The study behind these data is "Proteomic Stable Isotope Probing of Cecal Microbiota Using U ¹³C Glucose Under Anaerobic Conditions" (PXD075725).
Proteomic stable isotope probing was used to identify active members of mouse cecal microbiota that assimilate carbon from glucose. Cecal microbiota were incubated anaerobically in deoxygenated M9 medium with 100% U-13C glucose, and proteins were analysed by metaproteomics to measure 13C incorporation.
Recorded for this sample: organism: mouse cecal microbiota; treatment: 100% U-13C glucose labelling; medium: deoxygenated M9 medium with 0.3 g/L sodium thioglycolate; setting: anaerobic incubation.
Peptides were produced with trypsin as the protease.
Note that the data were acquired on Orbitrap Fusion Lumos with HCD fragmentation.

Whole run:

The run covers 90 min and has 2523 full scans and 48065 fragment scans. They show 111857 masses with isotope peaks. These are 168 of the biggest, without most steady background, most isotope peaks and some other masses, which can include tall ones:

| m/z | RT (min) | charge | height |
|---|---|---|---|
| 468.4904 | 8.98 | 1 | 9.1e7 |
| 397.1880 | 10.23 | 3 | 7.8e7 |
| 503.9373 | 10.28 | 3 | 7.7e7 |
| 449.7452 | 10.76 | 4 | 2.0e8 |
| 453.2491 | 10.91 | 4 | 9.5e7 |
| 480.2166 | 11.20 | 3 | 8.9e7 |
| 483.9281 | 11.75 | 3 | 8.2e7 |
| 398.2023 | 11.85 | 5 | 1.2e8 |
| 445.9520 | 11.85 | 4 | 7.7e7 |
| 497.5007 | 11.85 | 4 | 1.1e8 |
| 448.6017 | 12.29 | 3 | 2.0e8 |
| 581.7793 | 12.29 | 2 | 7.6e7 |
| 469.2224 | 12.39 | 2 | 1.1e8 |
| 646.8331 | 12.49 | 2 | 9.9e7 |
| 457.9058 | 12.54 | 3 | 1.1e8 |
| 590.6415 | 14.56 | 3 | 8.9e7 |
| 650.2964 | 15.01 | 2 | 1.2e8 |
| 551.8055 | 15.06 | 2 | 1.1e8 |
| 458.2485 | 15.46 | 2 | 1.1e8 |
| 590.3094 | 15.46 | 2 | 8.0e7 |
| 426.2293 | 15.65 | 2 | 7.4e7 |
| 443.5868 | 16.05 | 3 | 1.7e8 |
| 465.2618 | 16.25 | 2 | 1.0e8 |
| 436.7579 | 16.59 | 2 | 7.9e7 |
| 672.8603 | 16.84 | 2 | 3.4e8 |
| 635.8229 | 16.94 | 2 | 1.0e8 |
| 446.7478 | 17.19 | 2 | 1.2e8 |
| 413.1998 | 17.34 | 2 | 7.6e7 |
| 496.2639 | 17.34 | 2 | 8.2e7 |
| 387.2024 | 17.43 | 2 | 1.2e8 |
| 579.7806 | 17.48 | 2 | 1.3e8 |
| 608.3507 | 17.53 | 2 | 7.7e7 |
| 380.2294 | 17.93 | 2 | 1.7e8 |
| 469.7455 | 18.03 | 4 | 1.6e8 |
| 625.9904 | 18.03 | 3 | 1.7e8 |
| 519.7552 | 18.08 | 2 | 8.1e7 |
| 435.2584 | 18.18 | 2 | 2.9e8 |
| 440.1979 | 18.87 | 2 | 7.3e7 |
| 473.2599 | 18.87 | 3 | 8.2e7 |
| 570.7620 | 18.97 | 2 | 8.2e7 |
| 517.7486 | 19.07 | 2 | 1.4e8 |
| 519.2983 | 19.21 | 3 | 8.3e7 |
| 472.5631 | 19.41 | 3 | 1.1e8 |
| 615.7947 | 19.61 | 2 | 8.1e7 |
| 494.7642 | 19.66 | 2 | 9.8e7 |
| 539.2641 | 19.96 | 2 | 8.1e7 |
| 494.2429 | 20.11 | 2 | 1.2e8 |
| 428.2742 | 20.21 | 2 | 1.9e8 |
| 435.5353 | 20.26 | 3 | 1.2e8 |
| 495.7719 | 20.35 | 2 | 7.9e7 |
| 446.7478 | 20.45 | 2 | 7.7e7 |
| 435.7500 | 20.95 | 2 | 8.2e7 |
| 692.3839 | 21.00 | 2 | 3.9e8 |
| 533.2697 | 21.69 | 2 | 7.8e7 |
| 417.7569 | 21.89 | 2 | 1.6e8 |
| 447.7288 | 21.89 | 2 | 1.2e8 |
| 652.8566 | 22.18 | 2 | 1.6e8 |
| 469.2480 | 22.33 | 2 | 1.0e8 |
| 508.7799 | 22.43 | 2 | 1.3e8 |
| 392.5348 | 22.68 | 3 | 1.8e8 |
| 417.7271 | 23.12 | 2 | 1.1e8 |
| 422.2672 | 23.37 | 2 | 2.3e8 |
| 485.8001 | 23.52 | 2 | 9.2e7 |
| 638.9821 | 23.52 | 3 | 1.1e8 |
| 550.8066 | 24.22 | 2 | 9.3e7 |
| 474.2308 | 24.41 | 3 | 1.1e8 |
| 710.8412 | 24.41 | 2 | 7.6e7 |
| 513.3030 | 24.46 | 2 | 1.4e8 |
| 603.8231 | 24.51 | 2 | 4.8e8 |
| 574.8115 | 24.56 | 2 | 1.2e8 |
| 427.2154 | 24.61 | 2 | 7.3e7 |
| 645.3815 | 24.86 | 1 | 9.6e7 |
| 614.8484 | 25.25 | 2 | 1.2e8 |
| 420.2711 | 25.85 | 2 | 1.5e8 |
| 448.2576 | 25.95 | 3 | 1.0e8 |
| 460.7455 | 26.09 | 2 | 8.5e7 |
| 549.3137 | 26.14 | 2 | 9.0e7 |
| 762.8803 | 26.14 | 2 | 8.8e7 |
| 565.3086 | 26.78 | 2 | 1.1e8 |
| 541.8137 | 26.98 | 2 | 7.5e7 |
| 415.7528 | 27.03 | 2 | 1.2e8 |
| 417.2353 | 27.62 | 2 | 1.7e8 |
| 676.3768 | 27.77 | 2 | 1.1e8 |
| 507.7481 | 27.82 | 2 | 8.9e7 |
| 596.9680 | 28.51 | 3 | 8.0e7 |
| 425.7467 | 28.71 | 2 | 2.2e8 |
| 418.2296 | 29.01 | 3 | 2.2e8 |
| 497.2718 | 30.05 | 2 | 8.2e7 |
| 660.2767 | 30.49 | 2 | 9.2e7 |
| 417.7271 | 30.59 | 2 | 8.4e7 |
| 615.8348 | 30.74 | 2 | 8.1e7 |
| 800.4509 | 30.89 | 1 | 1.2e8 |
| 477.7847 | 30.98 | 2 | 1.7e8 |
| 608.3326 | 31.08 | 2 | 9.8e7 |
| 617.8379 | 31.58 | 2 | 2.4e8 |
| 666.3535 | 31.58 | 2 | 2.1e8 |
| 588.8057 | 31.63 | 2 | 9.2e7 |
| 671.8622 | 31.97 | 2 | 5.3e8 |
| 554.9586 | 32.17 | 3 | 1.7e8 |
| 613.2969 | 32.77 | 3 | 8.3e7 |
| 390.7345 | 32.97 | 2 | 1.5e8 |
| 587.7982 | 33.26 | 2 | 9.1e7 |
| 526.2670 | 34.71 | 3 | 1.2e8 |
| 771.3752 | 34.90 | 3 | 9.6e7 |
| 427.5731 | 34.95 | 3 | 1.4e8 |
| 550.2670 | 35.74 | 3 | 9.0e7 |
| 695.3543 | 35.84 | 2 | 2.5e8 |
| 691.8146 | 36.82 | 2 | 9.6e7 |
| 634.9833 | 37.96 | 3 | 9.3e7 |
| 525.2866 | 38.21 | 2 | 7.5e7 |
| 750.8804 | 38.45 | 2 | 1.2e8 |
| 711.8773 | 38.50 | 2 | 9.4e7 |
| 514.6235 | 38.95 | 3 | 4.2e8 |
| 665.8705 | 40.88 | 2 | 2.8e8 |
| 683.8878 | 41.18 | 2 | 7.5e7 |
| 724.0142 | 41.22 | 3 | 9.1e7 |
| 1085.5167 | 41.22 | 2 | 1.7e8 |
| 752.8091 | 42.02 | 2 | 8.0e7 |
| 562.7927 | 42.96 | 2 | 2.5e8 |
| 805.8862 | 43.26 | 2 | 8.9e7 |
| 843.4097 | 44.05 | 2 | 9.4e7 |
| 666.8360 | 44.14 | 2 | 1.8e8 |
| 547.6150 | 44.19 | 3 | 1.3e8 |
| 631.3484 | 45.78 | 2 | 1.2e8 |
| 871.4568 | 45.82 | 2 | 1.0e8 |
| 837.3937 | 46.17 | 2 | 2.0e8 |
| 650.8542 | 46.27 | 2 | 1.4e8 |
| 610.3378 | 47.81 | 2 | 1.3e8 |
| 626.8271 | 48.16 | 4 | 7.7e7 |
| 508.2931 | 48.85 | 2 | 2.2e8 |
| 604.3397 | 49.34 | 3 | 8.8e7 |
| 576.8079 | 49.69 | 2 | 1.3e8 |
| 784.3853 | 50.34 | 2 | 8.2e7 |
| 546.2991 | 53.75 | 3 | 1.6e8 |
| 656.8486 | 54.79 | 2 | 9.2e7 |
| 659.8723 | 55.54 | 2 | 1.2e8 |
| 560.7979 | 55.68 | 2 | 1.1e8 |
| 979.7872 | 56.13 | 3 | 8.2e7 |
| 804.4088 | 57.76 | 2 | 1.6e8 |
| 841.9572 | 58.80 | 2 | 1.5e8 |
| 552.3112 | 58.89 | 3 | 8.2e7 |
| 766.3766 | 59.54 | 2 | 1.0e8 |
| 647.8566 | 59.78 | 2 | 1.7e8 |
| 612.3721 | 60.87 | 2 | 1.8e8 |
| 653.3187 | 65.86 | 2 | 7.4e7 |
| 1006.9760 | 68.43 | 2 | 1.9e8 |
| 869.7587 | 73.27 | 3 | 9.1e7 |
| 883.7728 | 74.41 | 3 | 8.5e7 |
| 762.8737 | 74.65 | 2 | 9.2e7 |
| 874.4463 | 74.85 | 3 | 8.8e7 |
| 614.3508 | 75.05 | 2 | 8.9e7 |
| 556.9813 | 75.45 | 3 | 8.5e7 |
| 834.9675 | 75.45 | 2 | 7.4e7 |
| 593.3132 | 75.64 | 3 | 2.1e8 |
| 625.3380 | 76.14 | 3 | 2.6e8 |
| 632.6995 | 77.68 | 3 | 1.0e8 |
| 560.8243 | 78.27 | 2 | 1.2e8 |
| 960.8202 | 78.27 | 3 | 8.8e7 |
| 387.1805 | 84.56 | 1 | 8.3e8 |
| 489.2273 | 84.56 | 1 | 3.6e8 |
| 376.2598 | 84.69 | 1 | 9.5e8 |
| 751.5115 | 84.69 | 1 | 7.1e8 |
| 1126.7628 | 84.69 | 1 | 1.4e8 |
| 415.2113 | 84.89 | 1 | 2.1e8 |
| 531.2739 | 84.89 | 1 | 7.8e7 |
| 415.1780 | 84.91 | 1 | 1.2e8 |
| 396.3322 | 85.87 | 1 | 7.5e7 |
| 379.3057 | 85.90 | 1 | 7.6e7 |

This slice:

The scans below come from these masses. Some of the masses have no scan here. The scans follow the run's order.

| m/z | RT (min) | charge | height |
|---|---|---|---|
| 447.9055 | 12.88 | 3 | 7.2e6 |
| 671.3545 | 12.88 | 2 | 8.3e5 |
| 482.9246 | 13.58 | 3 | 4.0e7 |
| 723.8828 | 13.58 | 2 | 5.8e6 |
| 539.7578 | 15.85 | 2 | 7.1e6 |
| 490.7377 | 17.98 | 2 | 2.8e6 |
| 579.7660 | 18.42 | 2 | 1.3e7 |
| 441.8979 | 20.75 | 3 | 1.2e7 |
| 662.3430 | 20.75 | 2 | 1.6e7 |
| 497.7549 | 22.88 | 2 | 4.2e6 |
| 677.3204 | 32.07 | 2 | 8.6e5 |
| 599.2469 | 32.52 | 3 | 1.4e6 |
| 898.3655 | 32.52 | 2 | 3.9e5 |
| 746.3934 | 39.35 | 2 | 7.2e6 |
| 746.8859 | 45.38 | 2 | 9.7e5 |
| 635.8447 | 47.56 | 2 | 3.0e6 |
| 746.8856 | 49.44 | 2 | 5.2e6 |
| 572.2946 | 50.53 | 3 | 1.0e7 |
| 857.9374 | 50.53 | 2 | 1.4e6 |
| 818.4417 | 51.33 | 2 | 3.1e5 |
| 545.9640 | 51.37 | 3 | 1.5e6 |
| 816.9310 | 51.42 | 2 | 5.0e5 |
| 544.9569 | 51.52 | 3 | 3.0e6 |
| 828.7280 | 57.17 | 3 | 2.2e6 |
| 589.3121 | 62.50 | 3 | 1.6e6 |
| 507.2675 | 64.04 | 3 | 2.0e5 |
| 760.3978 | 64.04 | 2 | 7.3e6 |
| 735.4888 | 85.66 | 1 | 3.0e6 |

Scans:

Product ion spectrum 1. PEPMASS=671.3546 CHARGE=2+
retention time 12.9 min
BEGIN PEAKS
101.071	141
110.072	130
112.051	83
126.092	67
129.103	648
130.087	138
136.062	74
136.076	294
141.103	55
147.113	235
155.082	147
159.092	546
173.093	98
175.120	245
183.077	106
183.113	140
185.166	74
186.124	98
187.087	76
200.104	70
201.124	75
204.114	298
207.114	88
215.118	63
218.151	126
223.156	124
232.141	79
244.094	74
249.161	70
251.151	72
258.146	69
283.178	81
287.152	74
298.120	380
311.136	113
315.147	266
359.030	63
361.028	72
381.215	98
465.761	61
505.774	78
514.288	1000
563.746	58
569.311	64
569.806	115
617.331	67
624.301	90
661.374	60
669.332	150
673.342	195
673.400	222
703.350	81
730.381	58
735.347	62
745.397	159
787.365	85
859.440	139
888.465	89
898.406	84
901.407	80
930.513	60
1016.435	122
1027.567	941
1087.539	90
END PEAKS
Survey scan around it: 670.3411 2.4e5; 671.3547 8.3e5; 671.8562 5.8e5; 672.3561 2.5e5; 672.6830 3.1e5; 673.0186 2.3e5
Rank 1: WQPGKNNGVSVR (90%)
Ion assignments:
mz,ion
101.071,imm. Q
155.082,internal-PG
159.092,imm. W
175.120,y(1)
186.124,internal-GK
283.178,internal-PGK
287.152,a(2)
298.120,b(2)-NH3
315.147,b(2)
465.761,y(9)++
505.774,y(10)-NH3++
514.288,y(10)++
569.311,y(11)-H2O++
569.806,y(11)-NH3++
745.397,y(7)
930.513,y(9)
1027.567,y(10)

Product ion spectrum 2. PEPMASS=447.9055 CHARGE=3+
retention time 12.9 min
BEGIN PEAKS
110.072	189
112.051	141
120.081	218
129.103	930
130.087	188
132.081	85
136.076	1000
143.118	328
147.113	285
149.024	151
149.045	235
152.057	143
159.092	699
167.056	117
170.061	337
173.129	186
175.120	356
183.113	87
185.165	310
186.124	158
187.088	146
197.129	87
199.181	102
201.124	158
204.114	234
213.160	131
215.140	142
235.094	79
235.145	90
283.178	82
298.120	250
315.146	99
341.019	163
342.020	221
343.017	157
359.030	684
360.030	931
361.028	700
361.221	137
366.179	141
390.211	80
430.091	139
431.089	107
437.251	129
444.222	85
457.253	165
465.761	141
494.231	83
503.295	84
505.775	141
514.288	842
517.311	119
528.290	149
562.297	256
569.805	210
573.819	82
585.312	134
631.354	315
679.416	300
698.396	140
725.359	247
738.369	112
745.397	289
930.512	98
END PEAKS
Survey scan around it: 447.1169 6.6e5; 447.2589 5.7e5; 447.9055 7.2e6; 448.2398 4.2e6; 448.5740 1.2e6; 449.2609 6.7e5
Same neutral mass as scan 1, in a different charge state and at about the same time. Recurring here: that scan's b(2), y(1), y(7), y(9), y(9)++ and y(10)++.
Rank 1: WQPGKNNGVSVR (99%)
Ion assignments:
mz,ion
159.092,imm. W
175.120,y(1)
283.178,internal-PGK
298.120,b(2)-NH3
315.146,b(2)
361.221,y(3)
437.251,y(8)++
457.253,y(9)-NH3++
465.761,y(9)++
505.775,y(10)-NH3++
514.288,y(10)++
517.311,y(5)
569.805,y(11)-NH3++
631.354,y(6)
745.397,y(7)
930.512,y(9)

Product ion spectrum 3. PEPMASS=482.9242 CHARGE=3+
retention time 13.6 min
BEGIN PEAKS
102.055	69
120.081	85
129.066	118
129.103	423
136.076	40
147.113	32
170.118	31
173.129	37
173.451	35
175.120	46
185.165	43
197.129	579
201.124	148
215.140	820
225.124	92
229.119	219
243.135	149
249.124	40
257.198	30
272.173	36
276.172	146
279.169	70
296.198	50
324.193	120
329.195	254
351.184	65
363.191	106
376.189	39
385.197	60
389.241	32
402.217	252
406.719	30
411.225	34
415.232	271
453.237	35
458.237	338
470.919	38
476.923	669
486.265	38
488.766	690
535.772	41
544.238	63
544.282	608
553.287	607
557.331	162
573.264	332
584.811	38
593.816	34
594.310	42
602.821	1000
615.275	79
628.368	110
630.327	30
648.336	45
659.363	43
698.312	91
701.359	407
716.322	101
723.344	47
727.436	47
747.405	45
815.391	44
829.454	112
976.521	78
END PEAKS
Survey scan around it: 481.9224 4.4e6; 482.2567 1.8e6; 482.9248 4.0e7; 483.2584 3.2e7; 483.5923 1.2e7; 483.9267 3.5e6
Rank 1: EIVEFKKDEGPR (99%)
Ion assignments:
mz,ion
102.055,a(1)
120.081,imm. F
175.120,y(1)
201.124,internal-VE-CO
215.140,a(2)
225.124,b(2)-H2O
229.119,internal-VE
243.135,b(2)
257.198,internal-KK
272.173,y(2)
276.172,internal-FK
324.193,b(3)-H2O
329.195,y(3)
351.184,y(6)++
376.189,internal-VEF
402.217,y(10)+++
406.719,y(7)-NH3++
415.232,y(7)++
453.237,b(4)-H2O
458.237,y(4)
476.923,parent-H2O+++
486.265,b(8)-H2O++
488.766,y(8)++
544.282,y(9)-H2O++
553.287,y(9)++
573.264,y(5)
593.816,y(10)-H2O++
594.310,y(10)-NH3++
602.821,y(10)++
659.363,y(11)++
701.359,y(6)
829.454,y(7)
976.521,y(8)
Probable co-eluting peptide: REEEATVAPAIEK/3 at m/z 481.59, with y(1) 147.113, y(3) 389.241, b(4) 544.238, y(5) 557.331, b(5) 615.275, y(6) 628.368, b(6) 716.322, y(7) 727.436, b(7) 815.391

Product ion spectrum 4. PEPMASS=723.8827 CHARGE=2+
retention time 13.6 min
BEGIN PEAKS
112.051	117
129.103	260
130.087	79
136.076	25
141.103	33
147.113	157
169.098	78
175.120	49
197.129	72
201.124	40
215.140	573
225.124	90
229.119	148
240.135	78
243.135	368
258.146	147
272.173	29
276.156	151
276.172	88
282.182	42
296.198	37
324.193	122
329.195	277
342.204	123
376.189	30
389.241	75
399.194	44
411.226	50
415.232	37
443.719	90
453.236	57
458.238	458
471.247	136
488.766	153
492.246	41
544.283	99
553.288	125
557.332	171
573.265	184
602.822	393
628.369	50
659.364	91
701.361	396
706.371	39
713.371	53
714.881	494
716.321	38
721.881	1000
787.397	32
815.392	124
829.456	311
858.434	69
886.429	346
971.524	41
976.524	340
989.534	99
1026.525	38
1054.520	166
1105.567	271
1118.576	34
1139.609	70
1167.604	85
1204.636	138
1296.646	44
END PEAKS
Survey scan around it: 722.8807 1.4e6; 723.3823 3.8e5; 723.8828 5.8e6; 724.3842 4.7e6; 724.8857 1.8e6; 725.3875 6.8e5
The same neutral mass as scan 3, in a different charge state and at about the same time. Recurring here: scan 3's y(6), y(7), y(7)++, y(8), y(8)++, y(9)++, y(10)++ and y(11)++.
Rank 1: EIVEFKKDEGPR (99%)
Ion assignments:
mz,ion
175.120,y(1)
201.124,internal-VE-CO
215.140,a(2)
225.124,b(2)-H2O
229.119,internal-VE
243.135,b(2)
272.173,y(2)
276.172,internal-FK
324.193,b(3)-H2O
329.195,y(3)
342.204,b(3)
376.189,internal-VEF
415.232,y(7)++
453.236,b(4)-H2O
458.238,y(4)
471.247,b(4)
488.766,y(8)++
544.283,y(9)-H2O++
553.288,y(9)++
573.265,y(5)
602.822,y(10)++
659.364,y(11)++
701.361,y(6)
714.881,parent-H2O++
829.456,y(7)
971.524,b(8)-H2O
976.524,y(8)
989.534,b(8)
1105.567,y(9)
1118.576,b(9)
1204.636,y(10)

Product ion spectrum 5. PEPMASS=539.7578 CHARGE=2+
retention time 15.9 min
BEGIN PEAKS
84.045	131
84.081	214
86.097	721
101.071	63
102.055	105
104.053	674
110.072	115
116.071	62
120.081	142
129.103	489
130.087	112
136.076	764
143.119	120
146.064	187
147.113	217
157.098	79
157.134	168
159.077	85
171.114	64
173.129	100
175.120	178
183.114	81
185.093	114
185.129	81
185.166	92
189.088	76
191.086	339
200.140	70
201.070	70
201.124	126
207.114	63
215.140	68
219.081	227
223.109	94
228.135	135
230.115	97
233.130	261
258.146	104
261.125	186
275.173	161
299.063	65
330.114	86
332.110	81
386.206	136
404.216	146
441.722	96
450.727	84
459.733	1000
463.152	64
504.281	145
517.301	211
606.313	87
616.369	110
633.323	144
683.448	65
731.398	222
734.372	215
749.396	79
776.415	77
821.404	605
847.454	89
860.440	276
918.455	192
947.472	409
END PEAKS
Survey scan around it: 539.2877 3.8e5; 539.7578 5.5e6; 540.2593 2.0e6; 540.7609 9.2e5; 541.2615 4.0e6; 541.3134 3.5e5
Rank 1: MSEDVIEQK (99%)
Ion assignments:
mz,ion
84.045,imm. E-H2O
84.081,imm. K-NH3
86.097,imm. L/I
101.071,imm. Q
102.055,imm. E
104.053,imm. M
129.103,y(1)-H2O
130.087,y(1)-NH3
147.113,y(1)
191.086,a(2)
201.070,b(2)-H2O
219.081,b(2)
258.146,y(2)-NH3
275.173,y(2)
330.114,b(3)-H2O
332.110,internal-SED
386.206,y(3)-H2O
404.216,y(3)
463.152,b(4)
517.301,y(4)
616.369,y(5)
731.398,y(6)
860.440,y(7)
947.472,y(8)

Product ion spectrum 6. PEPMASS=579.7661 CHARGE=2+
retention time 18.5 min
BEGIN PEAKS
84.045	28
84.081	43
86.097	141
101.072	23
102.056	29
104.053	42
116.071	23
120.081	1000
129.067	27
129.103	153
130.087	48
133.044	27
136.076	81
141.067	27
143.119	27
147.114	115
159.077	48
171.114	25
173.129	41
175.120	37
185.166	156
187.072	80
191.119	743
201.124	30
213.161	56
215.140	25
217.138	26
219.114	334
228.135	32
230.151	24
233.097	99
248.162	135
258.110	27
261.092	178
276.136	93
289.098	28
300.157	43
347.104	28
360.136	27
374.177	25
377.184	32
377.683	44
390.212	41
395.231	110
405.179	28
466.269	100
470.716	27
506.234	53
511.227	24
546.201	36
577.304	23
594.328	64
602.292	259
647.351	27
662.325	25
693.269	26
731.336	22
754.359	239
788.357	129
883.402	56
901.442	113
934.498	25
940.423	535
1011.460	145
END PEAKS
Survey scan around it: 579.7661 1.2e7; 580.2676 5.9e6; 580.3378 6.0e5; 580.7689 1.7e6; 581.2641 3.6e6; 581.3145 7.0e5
Rank 1: none found

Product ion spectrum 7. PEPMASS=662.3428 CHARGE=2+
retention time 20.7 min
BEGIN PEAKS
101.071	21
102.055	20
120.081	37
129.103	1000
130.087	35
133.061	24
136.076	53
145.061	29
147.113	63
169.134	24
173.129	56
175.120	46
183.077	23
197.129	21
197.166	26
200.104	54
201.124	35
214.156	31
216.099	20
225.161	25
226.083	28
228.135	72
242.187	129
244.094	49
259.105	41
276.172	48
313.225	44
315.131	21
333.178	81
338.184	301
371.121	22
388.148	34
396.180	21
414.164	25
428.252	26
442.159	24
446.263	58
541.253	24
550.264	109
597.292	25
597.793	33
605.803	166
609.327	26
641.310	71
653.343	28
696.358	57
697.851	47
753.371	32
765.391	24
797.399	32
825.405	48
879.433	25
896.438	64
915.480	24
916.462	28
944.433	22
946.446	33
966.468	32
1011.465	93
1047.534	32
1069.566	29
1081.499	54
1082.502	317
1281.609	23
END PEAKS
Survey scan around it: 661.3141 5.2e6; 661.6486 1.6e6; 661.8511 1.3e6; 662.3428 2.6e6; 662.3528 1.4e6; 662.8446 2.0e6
Rank 1: LKADAESYLGEK (99%)
Ion assignments:
mz,ion
102.055,imm. E
129.103,y(1)-H2O
130.087,y(1)-NH3
136.076,imm. Y
147.113,y(1)
225.161,b(2)-NH3
242.187,b(2)
313.225,b(3)
333.178,y(3)
428.252,b(4)
446.263,y(4)
597.292,y(11)-NH3++
597.793,y(11)-NH3++ iso1
605.803,y(11)++
609.327,y(5)
653.343,parent-H2O++
696.358,y(6)
825.405,y(7)
896.438,y(8)
1011.465,y(9)
1082.502,y(10)
Probable co-eluting peptide: SGNEAQISIDSNSKPDYR/3 at m/z 660.98, with b(2) 145.061, y(1) 175.120, b(3) 259.105, y(2) 338.184, b(4) 388.148, y(4) 550.264, y(6) 765.391, y(7) 879.433, y(8) 966.468, y(9) 1081.499, y(11) 1281.609

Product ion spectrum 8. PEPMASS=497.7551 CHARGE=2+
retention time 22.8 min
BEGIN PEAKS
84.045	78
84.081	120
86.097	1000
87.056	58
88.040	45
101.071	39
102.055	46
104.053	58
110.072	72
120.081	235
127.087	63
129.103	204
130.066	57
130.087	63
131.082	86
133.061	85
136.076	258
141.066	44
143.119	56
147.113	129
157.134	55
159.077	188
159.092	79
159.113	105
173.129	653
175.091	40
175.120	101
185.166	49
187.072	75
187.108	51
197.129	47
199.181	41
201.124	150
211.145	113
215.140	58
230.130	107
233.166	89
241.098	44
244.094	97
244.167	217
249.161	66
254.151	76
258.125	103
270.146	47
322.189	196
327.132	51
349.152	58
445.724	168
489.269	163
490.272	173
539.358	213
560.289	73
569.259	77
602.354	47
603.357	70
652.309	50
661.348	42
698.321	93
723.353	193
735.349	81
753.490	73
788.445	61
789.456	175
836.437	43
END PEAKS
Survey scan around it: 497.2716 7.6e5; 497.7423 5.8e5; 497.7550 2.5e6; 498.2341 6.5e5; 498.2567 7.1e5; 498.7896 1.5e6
Rank 1: ASIYNAMPK (75%); ASLYNAMPK (20%)
Mass alone cannot separate the I and L versions.
Ion assignments under the best match:
mz,ion
84.081,imm. K-NH3
86.097,imm. L/I
87.056,imm. N
104.053,imm. M
129.103,y(1)-H2O
130.087,y(1)-NH3
131.082,a(2)
136.076,imm. Y
141.066,b(2)-H2O
147.113,y(1)
159.077,b(2)
244.167,y(2)
254.151,b(3)-H2O
349.152,internal-YNA
560.289,y(5)
723.353,y(6)
836.437,y(7)

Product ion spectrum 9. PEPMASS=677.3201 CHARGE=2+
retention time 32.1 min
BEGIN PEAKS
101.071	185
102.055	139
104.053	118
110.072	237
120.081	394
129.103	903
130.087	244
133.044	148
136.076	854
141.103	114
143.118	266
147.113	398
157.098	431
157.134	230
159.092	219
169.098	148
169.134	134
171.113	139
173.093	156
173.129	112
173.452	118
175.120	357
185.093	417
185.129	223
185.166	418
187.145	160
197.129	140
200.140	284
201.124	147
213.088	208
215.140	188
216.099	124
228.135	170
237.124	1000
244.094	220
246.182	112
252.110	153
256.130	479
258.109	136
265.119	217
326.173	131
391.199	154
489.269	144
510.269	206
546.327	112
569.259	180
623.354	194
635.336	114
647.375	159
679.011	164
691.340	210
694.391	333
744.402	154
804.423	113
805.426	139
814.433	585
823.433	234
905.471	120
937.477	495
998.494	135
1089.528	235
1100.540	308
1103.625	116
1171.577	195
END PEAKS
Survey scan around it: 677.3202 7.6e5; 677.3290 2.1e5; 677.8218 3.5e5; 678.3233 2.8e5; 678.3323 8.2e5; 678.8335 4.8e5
Rank 1: TYSGMPLDGADVK (90%)
Ion assignments:
mz,ion
104.053,imm. M
129.103,y(1)-H2O
130.087,y(1)-NH3
136.076,imm. Y
147.113,y(1)
237.124,a(2)
244.094,internal-DGA
246.182,y(2)
265.119,b(2)
326.173,internal-PLD
489.269,y(5)
569.259,internal-PLDGAD
814.433,y(8)
1089.528,y(11)

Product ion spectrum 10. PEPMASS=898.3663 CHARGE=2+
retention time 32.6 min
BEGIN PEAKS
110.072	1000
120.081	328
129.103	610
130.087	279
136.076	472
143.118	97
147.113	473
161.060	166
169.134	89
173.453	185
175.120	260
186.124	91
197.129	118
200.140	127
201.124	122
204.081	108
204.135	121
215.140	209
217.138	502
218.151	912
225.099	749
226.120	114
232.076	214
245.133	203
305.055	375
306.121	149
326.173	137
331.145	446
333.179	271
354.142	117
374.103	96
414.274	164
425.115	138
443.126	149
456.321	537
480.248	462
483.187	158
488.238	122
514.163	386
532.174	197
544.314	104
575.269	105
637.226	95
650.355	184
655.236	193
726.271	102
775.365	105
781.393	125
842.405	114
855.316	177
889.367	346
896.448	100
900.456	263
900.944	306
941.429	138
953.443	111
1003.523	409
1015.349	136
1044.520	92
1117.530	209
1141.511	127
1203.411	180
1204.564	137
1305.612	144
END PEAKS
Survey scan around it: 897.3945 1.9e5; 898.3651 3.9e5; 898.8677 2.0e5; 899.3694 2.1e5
Rank 1: HSEEGDAEC[Carbamidomethyl]MGIFDAK (99%)
Ion assignments:
mz,ion
110.072,imm. H
120.081,imm. F
129.103,y(1)-H2O
130.087,y(1)-NH3
147.113,y(1)
200.140,y(2)-H2O
201.124,y(2)-NH3
218.151,y(2)
225.099,b(2)
333.179,y(3)
354.142,b(3)
480.248,y(4)
483.187,b(4)
637.226,b(6)-H2O
650.355,y(6)
655.236,b(6)
726.271,b(7)
781.393,y(7)
855.316,b(8)
889.367,parent-H2O++
941.429,y(8)
1015.349,b(9)
1141.511,y(10)
1203.411,b(11)

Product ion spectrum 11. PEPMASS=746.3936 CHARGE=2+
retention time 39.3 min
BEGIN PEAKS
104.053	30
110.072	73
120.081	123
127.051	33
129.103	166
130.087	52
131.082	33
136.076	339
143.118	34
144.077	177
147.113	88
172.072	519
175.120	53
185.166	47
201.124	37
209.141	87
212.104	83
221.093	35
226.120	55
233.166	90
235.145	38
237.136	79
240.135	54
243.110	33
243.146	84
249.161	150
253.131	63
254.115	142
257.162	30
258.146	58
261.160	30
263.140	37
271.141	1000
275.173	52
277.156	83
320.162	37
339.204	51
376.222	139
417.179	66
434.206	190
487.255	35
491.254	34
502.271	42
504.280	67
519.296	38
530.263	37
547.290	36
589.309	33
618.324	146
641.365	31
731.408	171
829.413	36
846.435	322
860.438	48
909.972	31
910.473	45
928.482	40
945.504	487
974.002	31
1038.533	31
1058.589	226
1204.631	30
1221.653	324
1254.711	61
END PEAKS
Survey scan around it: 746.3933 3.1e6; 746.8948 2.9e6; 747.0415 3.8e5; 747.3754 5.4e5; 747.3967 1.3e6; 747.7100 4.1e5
Rank 1: NGVYIVDLNQTQK (99%)
Ion assignments:
mz,ion
129.103,y(1)-H2O
130.087,y(1)-NH3
136.076,imm. Y
144.077,a(2)
147.113,y(1)
172.072,b(2)
235.145,internal-VY-CO
243.110,internal-NQ
243.146,a(3)
249.161,internal-YI-CO
253.131,b(3)-H2O
254.115,b(3)-NH3
257.162,y(2)-H2O
258.146,y(2)-NH3
263.140,internal-VY
271.141,b(3)
275.173,y(2)
277.156,internal-YI
320.162,internal-GVY
376.222,y(3)
417.179,b(4)-NH3
434.206,b(4)
487.255,y(4)-NH3
491.254,internal-YIVD
504.280,y(4)
519.296,a(5)
530.263,b(5)-NH3
547.290,b(5)
618.324,y(5)
731.408,y(6)
829.413,y(7)-NH3
846.435,y(7)
928.482,y(8)-NH3
945.504,y(8)
1058.589,y(9)
1204.631,y(10)-NH3
1221.653,y(10)

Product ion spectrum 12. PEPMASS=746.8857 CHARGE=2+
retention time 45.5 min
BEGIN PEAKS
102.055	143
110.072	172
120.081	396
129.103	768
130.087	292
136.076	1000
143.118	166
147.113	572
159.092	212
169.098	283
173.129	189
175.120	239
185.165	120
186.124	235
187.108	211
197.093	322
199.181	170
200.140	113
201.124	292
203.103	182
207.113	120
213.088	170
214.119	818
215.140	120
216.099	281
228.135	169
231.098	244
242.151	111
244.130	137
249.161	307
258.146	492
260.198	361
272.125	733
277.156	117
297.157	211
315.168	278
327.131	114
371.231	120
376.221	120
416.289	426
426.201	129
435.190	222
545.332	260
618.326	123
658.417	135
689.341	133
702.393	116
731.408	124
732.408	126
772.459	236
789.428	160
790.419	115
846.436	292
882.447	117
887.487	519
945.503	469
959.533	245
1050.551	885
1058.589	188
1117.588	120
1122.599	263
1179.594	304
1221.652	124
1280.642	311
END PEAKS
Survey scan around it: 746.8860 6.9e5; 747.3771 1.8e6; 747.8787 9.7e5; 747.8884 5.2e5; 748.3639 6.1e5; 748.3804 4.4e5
Relative to scan 11, this peptide measures about 0.98 Da heavier. The peaks in common include scan 11's y(1), y(3), y(5), y(6), y(7), y(8), y(9) and y(10). Moved by the same mass: that scan's b(3) to 272.125, b(4) to 435.190.
Rank 1: N[Deamidated]GVYIVDLNQTQK (95%)
Ion assignments:
mz,ion
129.103,y(1)-H2O
130.087,y(1)-NH3
136.076,imm. Y
147.113,y(1)
244.130,a(3)
258.146,y(2)-NH3
272.125,b(3)
376.221,y(3)
435.190,b(4)
618.326,y(5)
731.408,y(6)
846.436,y(7)
945.503,y(8)
1058.589,y(9)
1221.652,y(10)

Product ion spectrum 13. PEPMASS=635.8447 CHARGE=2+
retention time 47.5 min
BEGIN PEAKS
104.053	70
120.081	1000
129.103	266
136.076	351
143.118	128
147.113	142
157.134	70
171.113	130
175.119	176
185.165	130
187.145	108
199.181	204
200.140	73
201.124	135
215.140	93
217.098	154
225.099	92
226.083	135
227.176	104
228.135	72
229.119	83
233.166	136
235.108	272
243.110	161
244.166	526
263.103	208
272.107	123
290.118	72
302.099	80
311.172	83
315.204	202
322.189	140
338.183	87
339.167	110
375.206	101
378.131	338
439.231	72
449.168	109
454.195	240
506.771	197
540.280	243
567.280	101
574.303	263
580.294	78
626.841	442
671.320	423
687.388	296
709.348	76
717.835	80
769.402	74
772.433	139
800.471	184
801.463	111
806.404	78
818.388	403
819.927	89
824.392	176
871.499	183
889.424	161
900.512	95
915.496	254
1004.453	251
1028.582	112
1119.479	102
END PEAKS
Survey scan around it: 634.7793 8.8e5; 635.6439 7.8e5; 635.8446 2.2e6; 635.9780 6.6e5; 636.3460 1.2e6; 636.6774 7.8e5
Rank 1: QNLDLLC[Carbamidomethyl]VAPK (99%)
Ion assignments:
mz,ion
129.103,y(1)-H2O
147.113,y(1)
225.099,b(2)-H2O
226.083,b(2)-NH3
243.110,b(2)
244.166,y(2)
315.204,y(3)
338.183,b(3)-H2O
339.167,b(3)-NH3
454.195,b(4)-NH3
567.280,b(5)-NH3
574.303,y(5)
626.841,parent-H2O++
687.388,y(6)
800.471,y(7)
915.496,y(8)
1028.582,y(9)

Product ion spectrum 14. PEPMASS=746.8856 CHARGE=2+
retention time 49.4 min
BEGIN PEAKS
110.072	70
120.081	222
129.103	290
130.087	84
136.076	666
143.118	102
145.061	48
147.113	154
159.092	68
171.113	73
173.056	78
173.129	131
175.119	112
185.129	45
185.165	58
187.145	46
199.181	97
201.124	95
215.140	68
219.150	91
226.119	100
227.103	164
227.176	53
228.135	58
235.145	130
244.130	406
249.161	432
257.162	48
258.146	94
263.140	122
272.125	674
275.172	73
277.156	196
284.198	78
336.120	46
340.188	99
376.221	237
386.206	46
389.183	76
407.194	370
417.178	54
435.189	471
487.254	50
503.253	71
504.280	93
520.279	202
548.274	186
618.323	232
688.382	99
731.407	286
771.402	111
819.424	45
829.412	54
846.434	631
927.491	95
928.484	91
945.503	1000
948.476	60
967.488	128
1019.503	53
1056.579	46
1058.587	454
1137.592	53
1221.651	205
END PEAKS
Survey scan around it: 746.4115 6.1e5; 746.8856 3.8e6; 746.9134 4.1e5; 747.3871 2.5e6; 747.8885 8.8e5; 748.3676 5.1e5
Same precursor as scan 12, but 4 min later. The peaks in common include scan 12's y(1), y(3), y(5), y(6), y(7), y(8), y(9) and y(10).
Rank 1: N[Deamidated]GVYIVDLNQTQK (98%)
Ion assignments:
mz,ion
129.103,y(1)-H2O
130.087,y(1)-NH3
136.076,imm. Y
145.061,a(2)
147.113,y(1)
173.056,b(2)
228.135,internal-LN
235.145,internal-VY-CO
244.130,a(3)
249.161,internal-YI-CO
257.162,y(2)-H2O
258.146,y(2)-NH3
263.140,internal-VY
272.125,b(3)
275.172,y(2)
277.156,internal-YI
376.221,y(3)
407.194,a(4)
417.178,b(4)-H2O
435.189,b(4)
487.254,y(4)-NH3
504.280,y(4)
520.279,a(5)
548.274,b(5)
618.323,y(5)
731.407,y(6)
829.412,y(7)-NH3
846.434,y(7)
927.491,y(8)-H2O
928.484,y(8)-NH3
945.503,y(8)
1058.587,y(9)
1221.651,y(10)

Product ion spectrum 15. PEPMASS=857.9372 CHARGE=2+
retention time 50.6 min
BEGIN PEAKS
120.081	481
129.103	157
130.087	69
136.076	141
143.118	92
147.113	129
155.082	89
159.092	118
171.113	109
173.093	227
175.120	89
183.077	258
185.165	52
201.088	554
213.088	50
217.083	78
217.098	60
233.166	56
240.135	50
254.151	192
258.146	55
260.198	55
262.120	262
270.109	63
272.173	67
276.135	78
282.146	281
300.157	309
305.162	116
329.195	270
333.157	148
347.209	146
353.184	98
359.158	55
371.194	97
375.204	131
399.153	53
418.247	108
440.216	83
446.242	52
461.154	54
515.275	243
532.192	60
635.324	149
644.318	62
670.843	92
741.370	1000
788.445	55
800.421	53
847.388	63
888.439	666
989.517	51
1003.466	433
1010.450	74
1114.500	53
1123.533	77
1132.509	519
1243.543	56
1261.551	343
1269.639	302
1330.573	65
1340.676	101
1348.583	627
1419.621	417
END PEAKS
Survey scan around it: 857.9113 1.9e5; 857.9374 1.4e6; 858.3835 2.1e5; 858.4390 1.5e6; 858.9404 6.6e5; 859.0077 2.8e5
Rank 1: GGFIAPDEKTFEYIK (90%)
Ion assignments:
mz,ion
120.081,imm. F
129.103,y(1)-H2O
130.087,y(1)-NH3
136.076,imm. Y
147.113,y(1)
260.198,y(2)
262.120,b(3)
347.209,a(4)
375.204,b(4)
418.247,a(5)
446.242,b(5)
635.324,y(10)++
670.843,y(11)++
800.421,y(6)
1269.639,y(10)
1340.676,y(11)

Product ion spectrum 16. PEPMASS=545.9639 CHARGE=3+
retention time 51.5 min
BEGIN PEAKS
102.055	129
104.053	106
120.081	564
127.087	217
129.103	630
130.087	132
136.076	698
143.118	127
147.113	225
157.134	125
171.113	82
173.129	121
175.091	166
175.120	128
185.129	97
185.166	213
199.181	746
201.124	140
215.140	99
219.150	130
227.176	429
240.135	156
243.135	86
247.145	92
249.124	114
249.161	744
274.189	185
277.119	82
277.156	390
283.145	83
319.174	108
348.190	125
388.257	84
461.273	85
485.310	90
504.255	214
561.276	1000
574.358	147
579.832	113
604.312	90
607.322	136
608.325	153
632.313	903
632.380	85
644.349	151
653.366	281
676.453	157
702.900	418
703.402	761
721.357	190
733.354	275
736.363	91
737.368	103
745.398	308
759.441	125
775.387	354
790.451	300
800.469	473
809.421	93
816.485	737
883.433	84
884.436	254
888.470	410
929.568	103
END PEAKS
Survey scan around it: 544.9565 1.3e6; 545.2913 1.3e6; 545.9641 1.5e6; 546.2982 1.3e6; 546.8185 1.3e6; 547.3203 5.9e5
Rank 1: AKEMIAMLLAGGQGSR with an M+3 precursor (90%)
Ion assignments:
mz,ion
102.055,imm. E
104.053,imm. M
175.120,y(1)
319.174,y(3)
504.255,y(5)
561.276,y(6)
632.313,y(7)
644.349,b(6)
745.398,y(8)
775.387,b(7)
888.470,b(8)

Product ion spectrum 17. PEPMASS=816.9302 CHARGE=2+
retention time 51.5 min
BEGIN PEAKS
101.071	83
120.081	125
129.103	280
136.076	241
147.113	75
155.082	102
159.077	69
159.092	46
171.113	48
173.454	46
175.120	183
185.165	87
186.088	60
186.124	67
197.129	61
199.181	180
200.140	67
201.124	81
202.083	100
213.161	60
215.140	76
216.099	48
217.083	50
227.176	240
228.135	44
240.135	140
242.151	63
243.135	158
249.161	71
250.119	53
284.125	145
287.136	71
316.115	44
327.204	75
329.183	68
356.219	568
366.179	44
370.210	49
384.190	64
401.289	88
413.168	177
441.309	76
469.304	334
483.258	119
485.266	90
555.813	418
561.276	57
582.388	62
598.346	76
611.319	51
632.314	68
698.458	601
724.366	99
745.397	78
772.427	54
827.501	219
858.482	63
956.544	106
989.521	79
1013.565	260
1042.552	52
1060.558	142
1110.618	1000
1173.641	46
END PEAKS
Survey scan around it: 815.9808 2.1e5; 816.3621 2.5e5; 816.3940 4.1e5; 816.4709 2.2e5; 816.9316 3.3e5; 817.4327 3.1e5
Rank 1: AKEMIAMLLAGGQGSR (90%)
Ion assignments:
mz,ion
101.071,imm. Q
175.120,y(1)
200.140,b(2)
329.183,b(3)
561.276,y(6)
632.314,y(7)
745.397,y(8)
858.482,y(9)
989.521,y(10)
1042.552,y(11)-H2O
1060.558,y(11)
1173.641,y(12)

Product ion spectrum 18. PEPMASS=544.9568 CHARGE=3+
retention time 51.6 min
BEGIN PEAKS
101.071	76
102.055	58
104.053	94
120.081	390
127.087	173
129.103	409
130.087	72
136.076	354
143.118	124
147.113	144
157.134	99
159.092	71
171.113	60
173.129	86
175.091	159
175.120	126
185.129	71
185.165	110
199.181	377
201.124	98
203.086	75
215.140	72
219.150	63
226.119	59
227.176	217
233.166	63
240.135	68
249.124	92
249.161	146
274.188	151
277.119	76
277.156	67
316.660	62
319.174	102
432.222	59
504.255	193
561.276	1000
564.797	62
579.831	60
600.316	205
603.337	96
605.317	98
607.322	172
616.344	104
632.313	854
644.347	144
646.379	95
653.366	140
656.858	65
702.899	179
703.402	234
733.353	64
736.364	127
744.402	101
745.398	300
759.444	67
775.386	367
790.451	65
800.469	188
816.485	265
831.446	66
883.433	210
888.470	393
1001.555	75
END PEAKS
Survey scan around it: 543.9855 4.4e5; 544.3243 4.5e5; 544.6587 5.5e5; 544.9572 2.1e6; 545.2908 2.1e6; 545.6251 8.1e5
The same neutral mass as scan 17, at another charge and at about the same time. Shared peaks include that scan's y(1), y(6), y(7) and y(8).
Rank 1: AKEMIAMLLAGGQGSR (99%)
Ion assignments:
mz,ion
101.071,imm. Q
102.055,imm. E
104.053,imm. M
175.120,y(1)
316.660,y(7)++
319.174,y(3)
504.255,y(5)
561.276,y(6)
632.313,y(7)
644.347,b(6)
745.398,y(8)
775.386,b(7)
888.470,b(8)
1001.555,b(9)

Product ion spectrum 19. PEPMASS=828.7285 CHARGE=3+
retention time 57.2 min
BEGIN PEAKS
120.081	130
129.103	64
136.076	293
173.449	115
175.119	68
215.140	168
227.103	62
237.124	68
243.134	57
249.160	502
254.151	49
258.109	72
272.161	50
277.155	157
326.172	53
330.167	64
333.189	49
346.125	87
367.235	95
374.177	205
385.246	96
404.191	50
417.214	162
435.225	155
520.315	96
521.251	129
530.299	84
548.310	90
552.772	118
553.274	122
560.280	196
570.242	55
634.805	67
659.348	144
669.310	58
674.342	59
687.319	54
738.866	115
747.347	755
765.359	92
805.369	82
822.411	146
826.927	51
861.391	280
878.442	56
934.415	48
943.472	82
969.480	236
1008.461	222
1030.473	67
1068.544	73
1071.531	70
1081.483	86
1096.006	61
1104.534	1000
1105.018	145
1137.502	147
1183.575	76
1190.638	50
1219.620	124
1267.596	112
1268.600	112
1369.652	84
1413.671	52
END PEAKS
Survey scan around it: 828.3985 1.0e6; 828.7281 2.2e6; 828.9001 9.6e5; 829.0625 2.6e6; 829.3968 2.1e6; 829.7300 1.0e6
Rank 1: YIGTGEKLEDIQEFNPEGMASR (90%)
Ion assignments:
mz,ion
120.081,imm. F
136.076,imm. Y
175.119,y(1)
215.140,internal-LE-CO
227.103,internal-PE
243.134,internal-LE
249.160,a(2)
254.151,internal-IGT-H2O
258.109,internal-QE
272.161,internal-IGT
277.155,b(2)
333.189,y(3)
374.177,y(7)++
417.214,b(4)-H2O
435.225,b(4)
521.251,y(5)
674.342,b(12)++
738.866,b(13)++
747.347,y(7)
861.391,y(8)
1008.461,y(9)
1096.006,y(20)-NH3++
1137.502,y(10)
1219.620,b(11)

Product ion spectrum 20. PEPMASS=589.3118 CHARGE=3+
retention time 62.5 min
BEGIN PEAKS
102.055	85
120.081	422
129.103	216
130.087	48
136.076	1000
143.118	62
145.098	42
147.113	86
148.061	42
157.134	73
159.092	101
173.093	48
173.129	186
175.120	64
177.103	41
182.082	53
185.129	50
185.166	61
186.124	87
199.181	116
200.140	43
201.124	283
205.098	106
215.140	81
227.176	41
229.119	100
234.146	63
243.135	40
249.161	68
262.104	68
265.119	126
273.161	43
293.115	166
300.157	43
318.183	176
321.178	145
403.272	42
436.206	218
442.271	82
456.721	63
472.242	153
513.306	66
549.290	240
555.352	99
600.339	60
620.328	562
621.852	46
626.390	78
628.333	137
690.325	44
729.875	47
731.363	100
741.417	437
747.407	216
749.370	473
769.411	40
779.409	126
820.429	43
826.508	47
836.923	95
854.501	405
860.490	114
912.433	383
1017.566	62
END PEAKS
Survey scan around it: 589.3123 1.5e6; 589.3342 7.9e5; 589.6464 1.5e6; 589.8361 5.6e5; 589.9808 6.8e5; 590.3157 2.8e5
Rank 1: DLAKAELLYEAIDSSK (99%)
Ion assignments:
mz,ion
102.055,imm. E
129.103,y(1)-H2O
130.087,y(1)-NH3
136.076,imm. Y
147.113,y(1)
157.134,internal-LA-CO
185.129,internal-LA
199.181,internal-LL-CO
200.140,internal-AK
201.124,a(2)
215.140,internal-EL-CO
227.176,internal-LL
229.119,b(2)
234.146,y(2)
243.135,internal-EL
265.119,internal-YE-CO
293.115,internal-YE
300.157,b(3)
321.178,y(3)
436.206,y(4)
442.271,internal-KAEL
456.721,y(8)++
549.290,y(5)
600.339,a(6)
620.328,y(6)
628.333,b(6)
731.363,y(7)-H2O
741.417,b(7)
749.370,y(7)
769.411,y(14)++
826.508,a(8)
854.501,b(8)
912.433,y(8)
1017.566,b(9)

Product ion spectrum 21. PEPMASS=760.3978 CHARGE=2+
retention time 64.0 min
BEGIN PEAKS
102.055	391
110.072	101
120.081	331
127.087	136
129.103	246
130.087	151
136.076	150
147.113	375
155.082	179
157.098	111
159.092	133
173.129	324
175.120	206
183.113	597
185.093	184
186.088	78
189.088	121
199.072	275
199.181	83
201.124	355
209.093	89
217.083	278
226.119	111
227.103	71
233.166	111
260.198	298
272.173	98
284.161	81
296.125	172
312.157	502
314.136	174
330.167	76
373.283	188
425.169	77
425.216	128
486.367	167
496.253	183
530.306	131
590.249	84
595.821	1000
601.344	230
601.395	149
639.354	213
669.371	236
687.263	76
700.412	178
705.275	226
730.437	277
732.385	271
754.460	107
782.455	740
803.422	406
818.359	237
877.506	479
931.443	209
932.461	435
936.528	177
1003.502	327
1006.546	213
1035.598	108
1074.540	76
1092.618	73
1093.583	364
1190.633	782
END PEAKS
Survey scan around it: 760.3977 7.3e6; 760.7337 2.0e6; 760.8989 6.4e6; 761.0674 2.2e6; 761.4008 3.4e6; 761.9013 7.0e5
Rank 1: LSEPSEFEDIIIK (99%)
Ion assignments:
mz,ion
102.055,imm. E
120.081,imm. F
129.103,y(1)-H2O
130.087,y(1)-NH3
147.113,y(1)
157.098,internal-PS-CO
173.129,a(2)
183.113,b(2)-H2O
185.093,internal-PS
189.088,internal-SE-CO
199.072,internal-SE-H2O
201.124,b(2)
209.093,internal-EP-H2O
217.083,internal-SE
227.103,internal-EP
260.198,y(2)
296.125,internal-SEP-H2O
312.157,b(3)-H2O
314.136,internal-SEP
330.167,b(3)
373.283,y(3)
486.367,y(4)
590.249,internal-PSEFE
595.821,y(10)++
601.395,y(5)
705.275,internal-PSEFED
730.437,y(6)
877.506,y(7)
1006.546,y(8)
1093.583,y(9)
1190.633,y(10)
Probable co-eluting peptide: NADRVILPGVGNAAEAMANLQR/3 at m/z 760.73, with y(1) 175.120, b(2) 186.088, y(4) 530.306, y(5) 601.344, b(6) 669.371, y(6) 732.385, b(7) 782.455, y(7) 803.422, y(8) 932.461, b(9) 936.528, y(9) 1003.502, b(10) 1035.598, y(10) 1074.540, b(11) 1092.618

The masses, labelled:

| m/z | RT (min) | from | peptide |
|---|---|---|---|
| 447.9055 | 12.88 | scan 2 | WQPGKNNGVSVR |
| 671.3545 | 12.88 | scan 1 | WQPGKNNGVSVR |
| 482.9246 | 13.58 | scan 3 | EIVEFKKDEGPR |
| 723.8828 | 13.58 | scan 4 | EIVEFKKDEGPR |
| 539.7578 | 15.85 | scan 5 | MSEDVIEQK |
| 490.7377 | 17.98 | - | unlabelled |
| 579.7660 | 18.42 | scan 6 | unlabelled |
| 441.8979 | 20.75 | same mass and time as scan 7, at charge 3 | LKADAESYLGEK |
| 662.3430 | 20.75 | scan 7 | LKADAESYLGEK |
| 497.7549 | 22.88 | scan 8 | ASIYNAMPK (I or L uncertain) |
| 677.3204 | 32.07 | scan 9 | TYSGMPLDGADVK |
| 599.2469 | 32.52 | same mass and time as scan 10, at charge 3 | HSEEGDAEC[Carbamidomethyl]MGIFDAK |
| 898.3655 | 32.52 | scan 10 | HSEEGDAEC[Carbamidomethyl]MGIFDAK |
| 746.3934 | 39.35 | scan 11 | NGVYIVDLNQTQK |
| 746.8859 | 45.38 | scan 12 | N[Deamidated]GVYIVDLNQTQK |
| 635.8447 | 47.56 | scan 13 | QNLDLLC[Carbamidomethyl]VAPK |
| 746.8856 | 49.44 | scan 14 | N[Deamidated]GVYIVDLNQTQK |
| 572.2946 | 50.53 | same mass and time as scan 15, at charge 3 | GGFIAPDEKTFEYIK |
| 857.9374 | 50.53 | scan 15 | GGFIAPDEKTFEYIK |
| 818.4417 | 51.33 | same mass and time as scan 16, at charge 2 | AKEMIAMLLAGGQGSR with an M+3 precursor |
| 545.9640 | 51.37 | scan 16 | AKEMIAMLLAGGQGSR with an M+3 precursor |
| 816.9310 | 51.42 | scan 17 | AKEMIAMLLAGGQGSR |
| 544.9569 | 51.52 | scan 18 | AKEMIAMLLAGGQGSR |
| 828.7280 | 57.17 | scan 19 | YIGTGEKLEDIQEFNPEGMASR |
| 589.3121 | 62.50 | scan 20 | DLAKAELLYEAIDSSK |
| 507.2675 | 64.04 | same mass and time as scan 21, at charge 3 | LSEPSEFEDIIIK |
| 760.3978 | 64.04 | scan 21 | LSEPSEFEDIIIK |
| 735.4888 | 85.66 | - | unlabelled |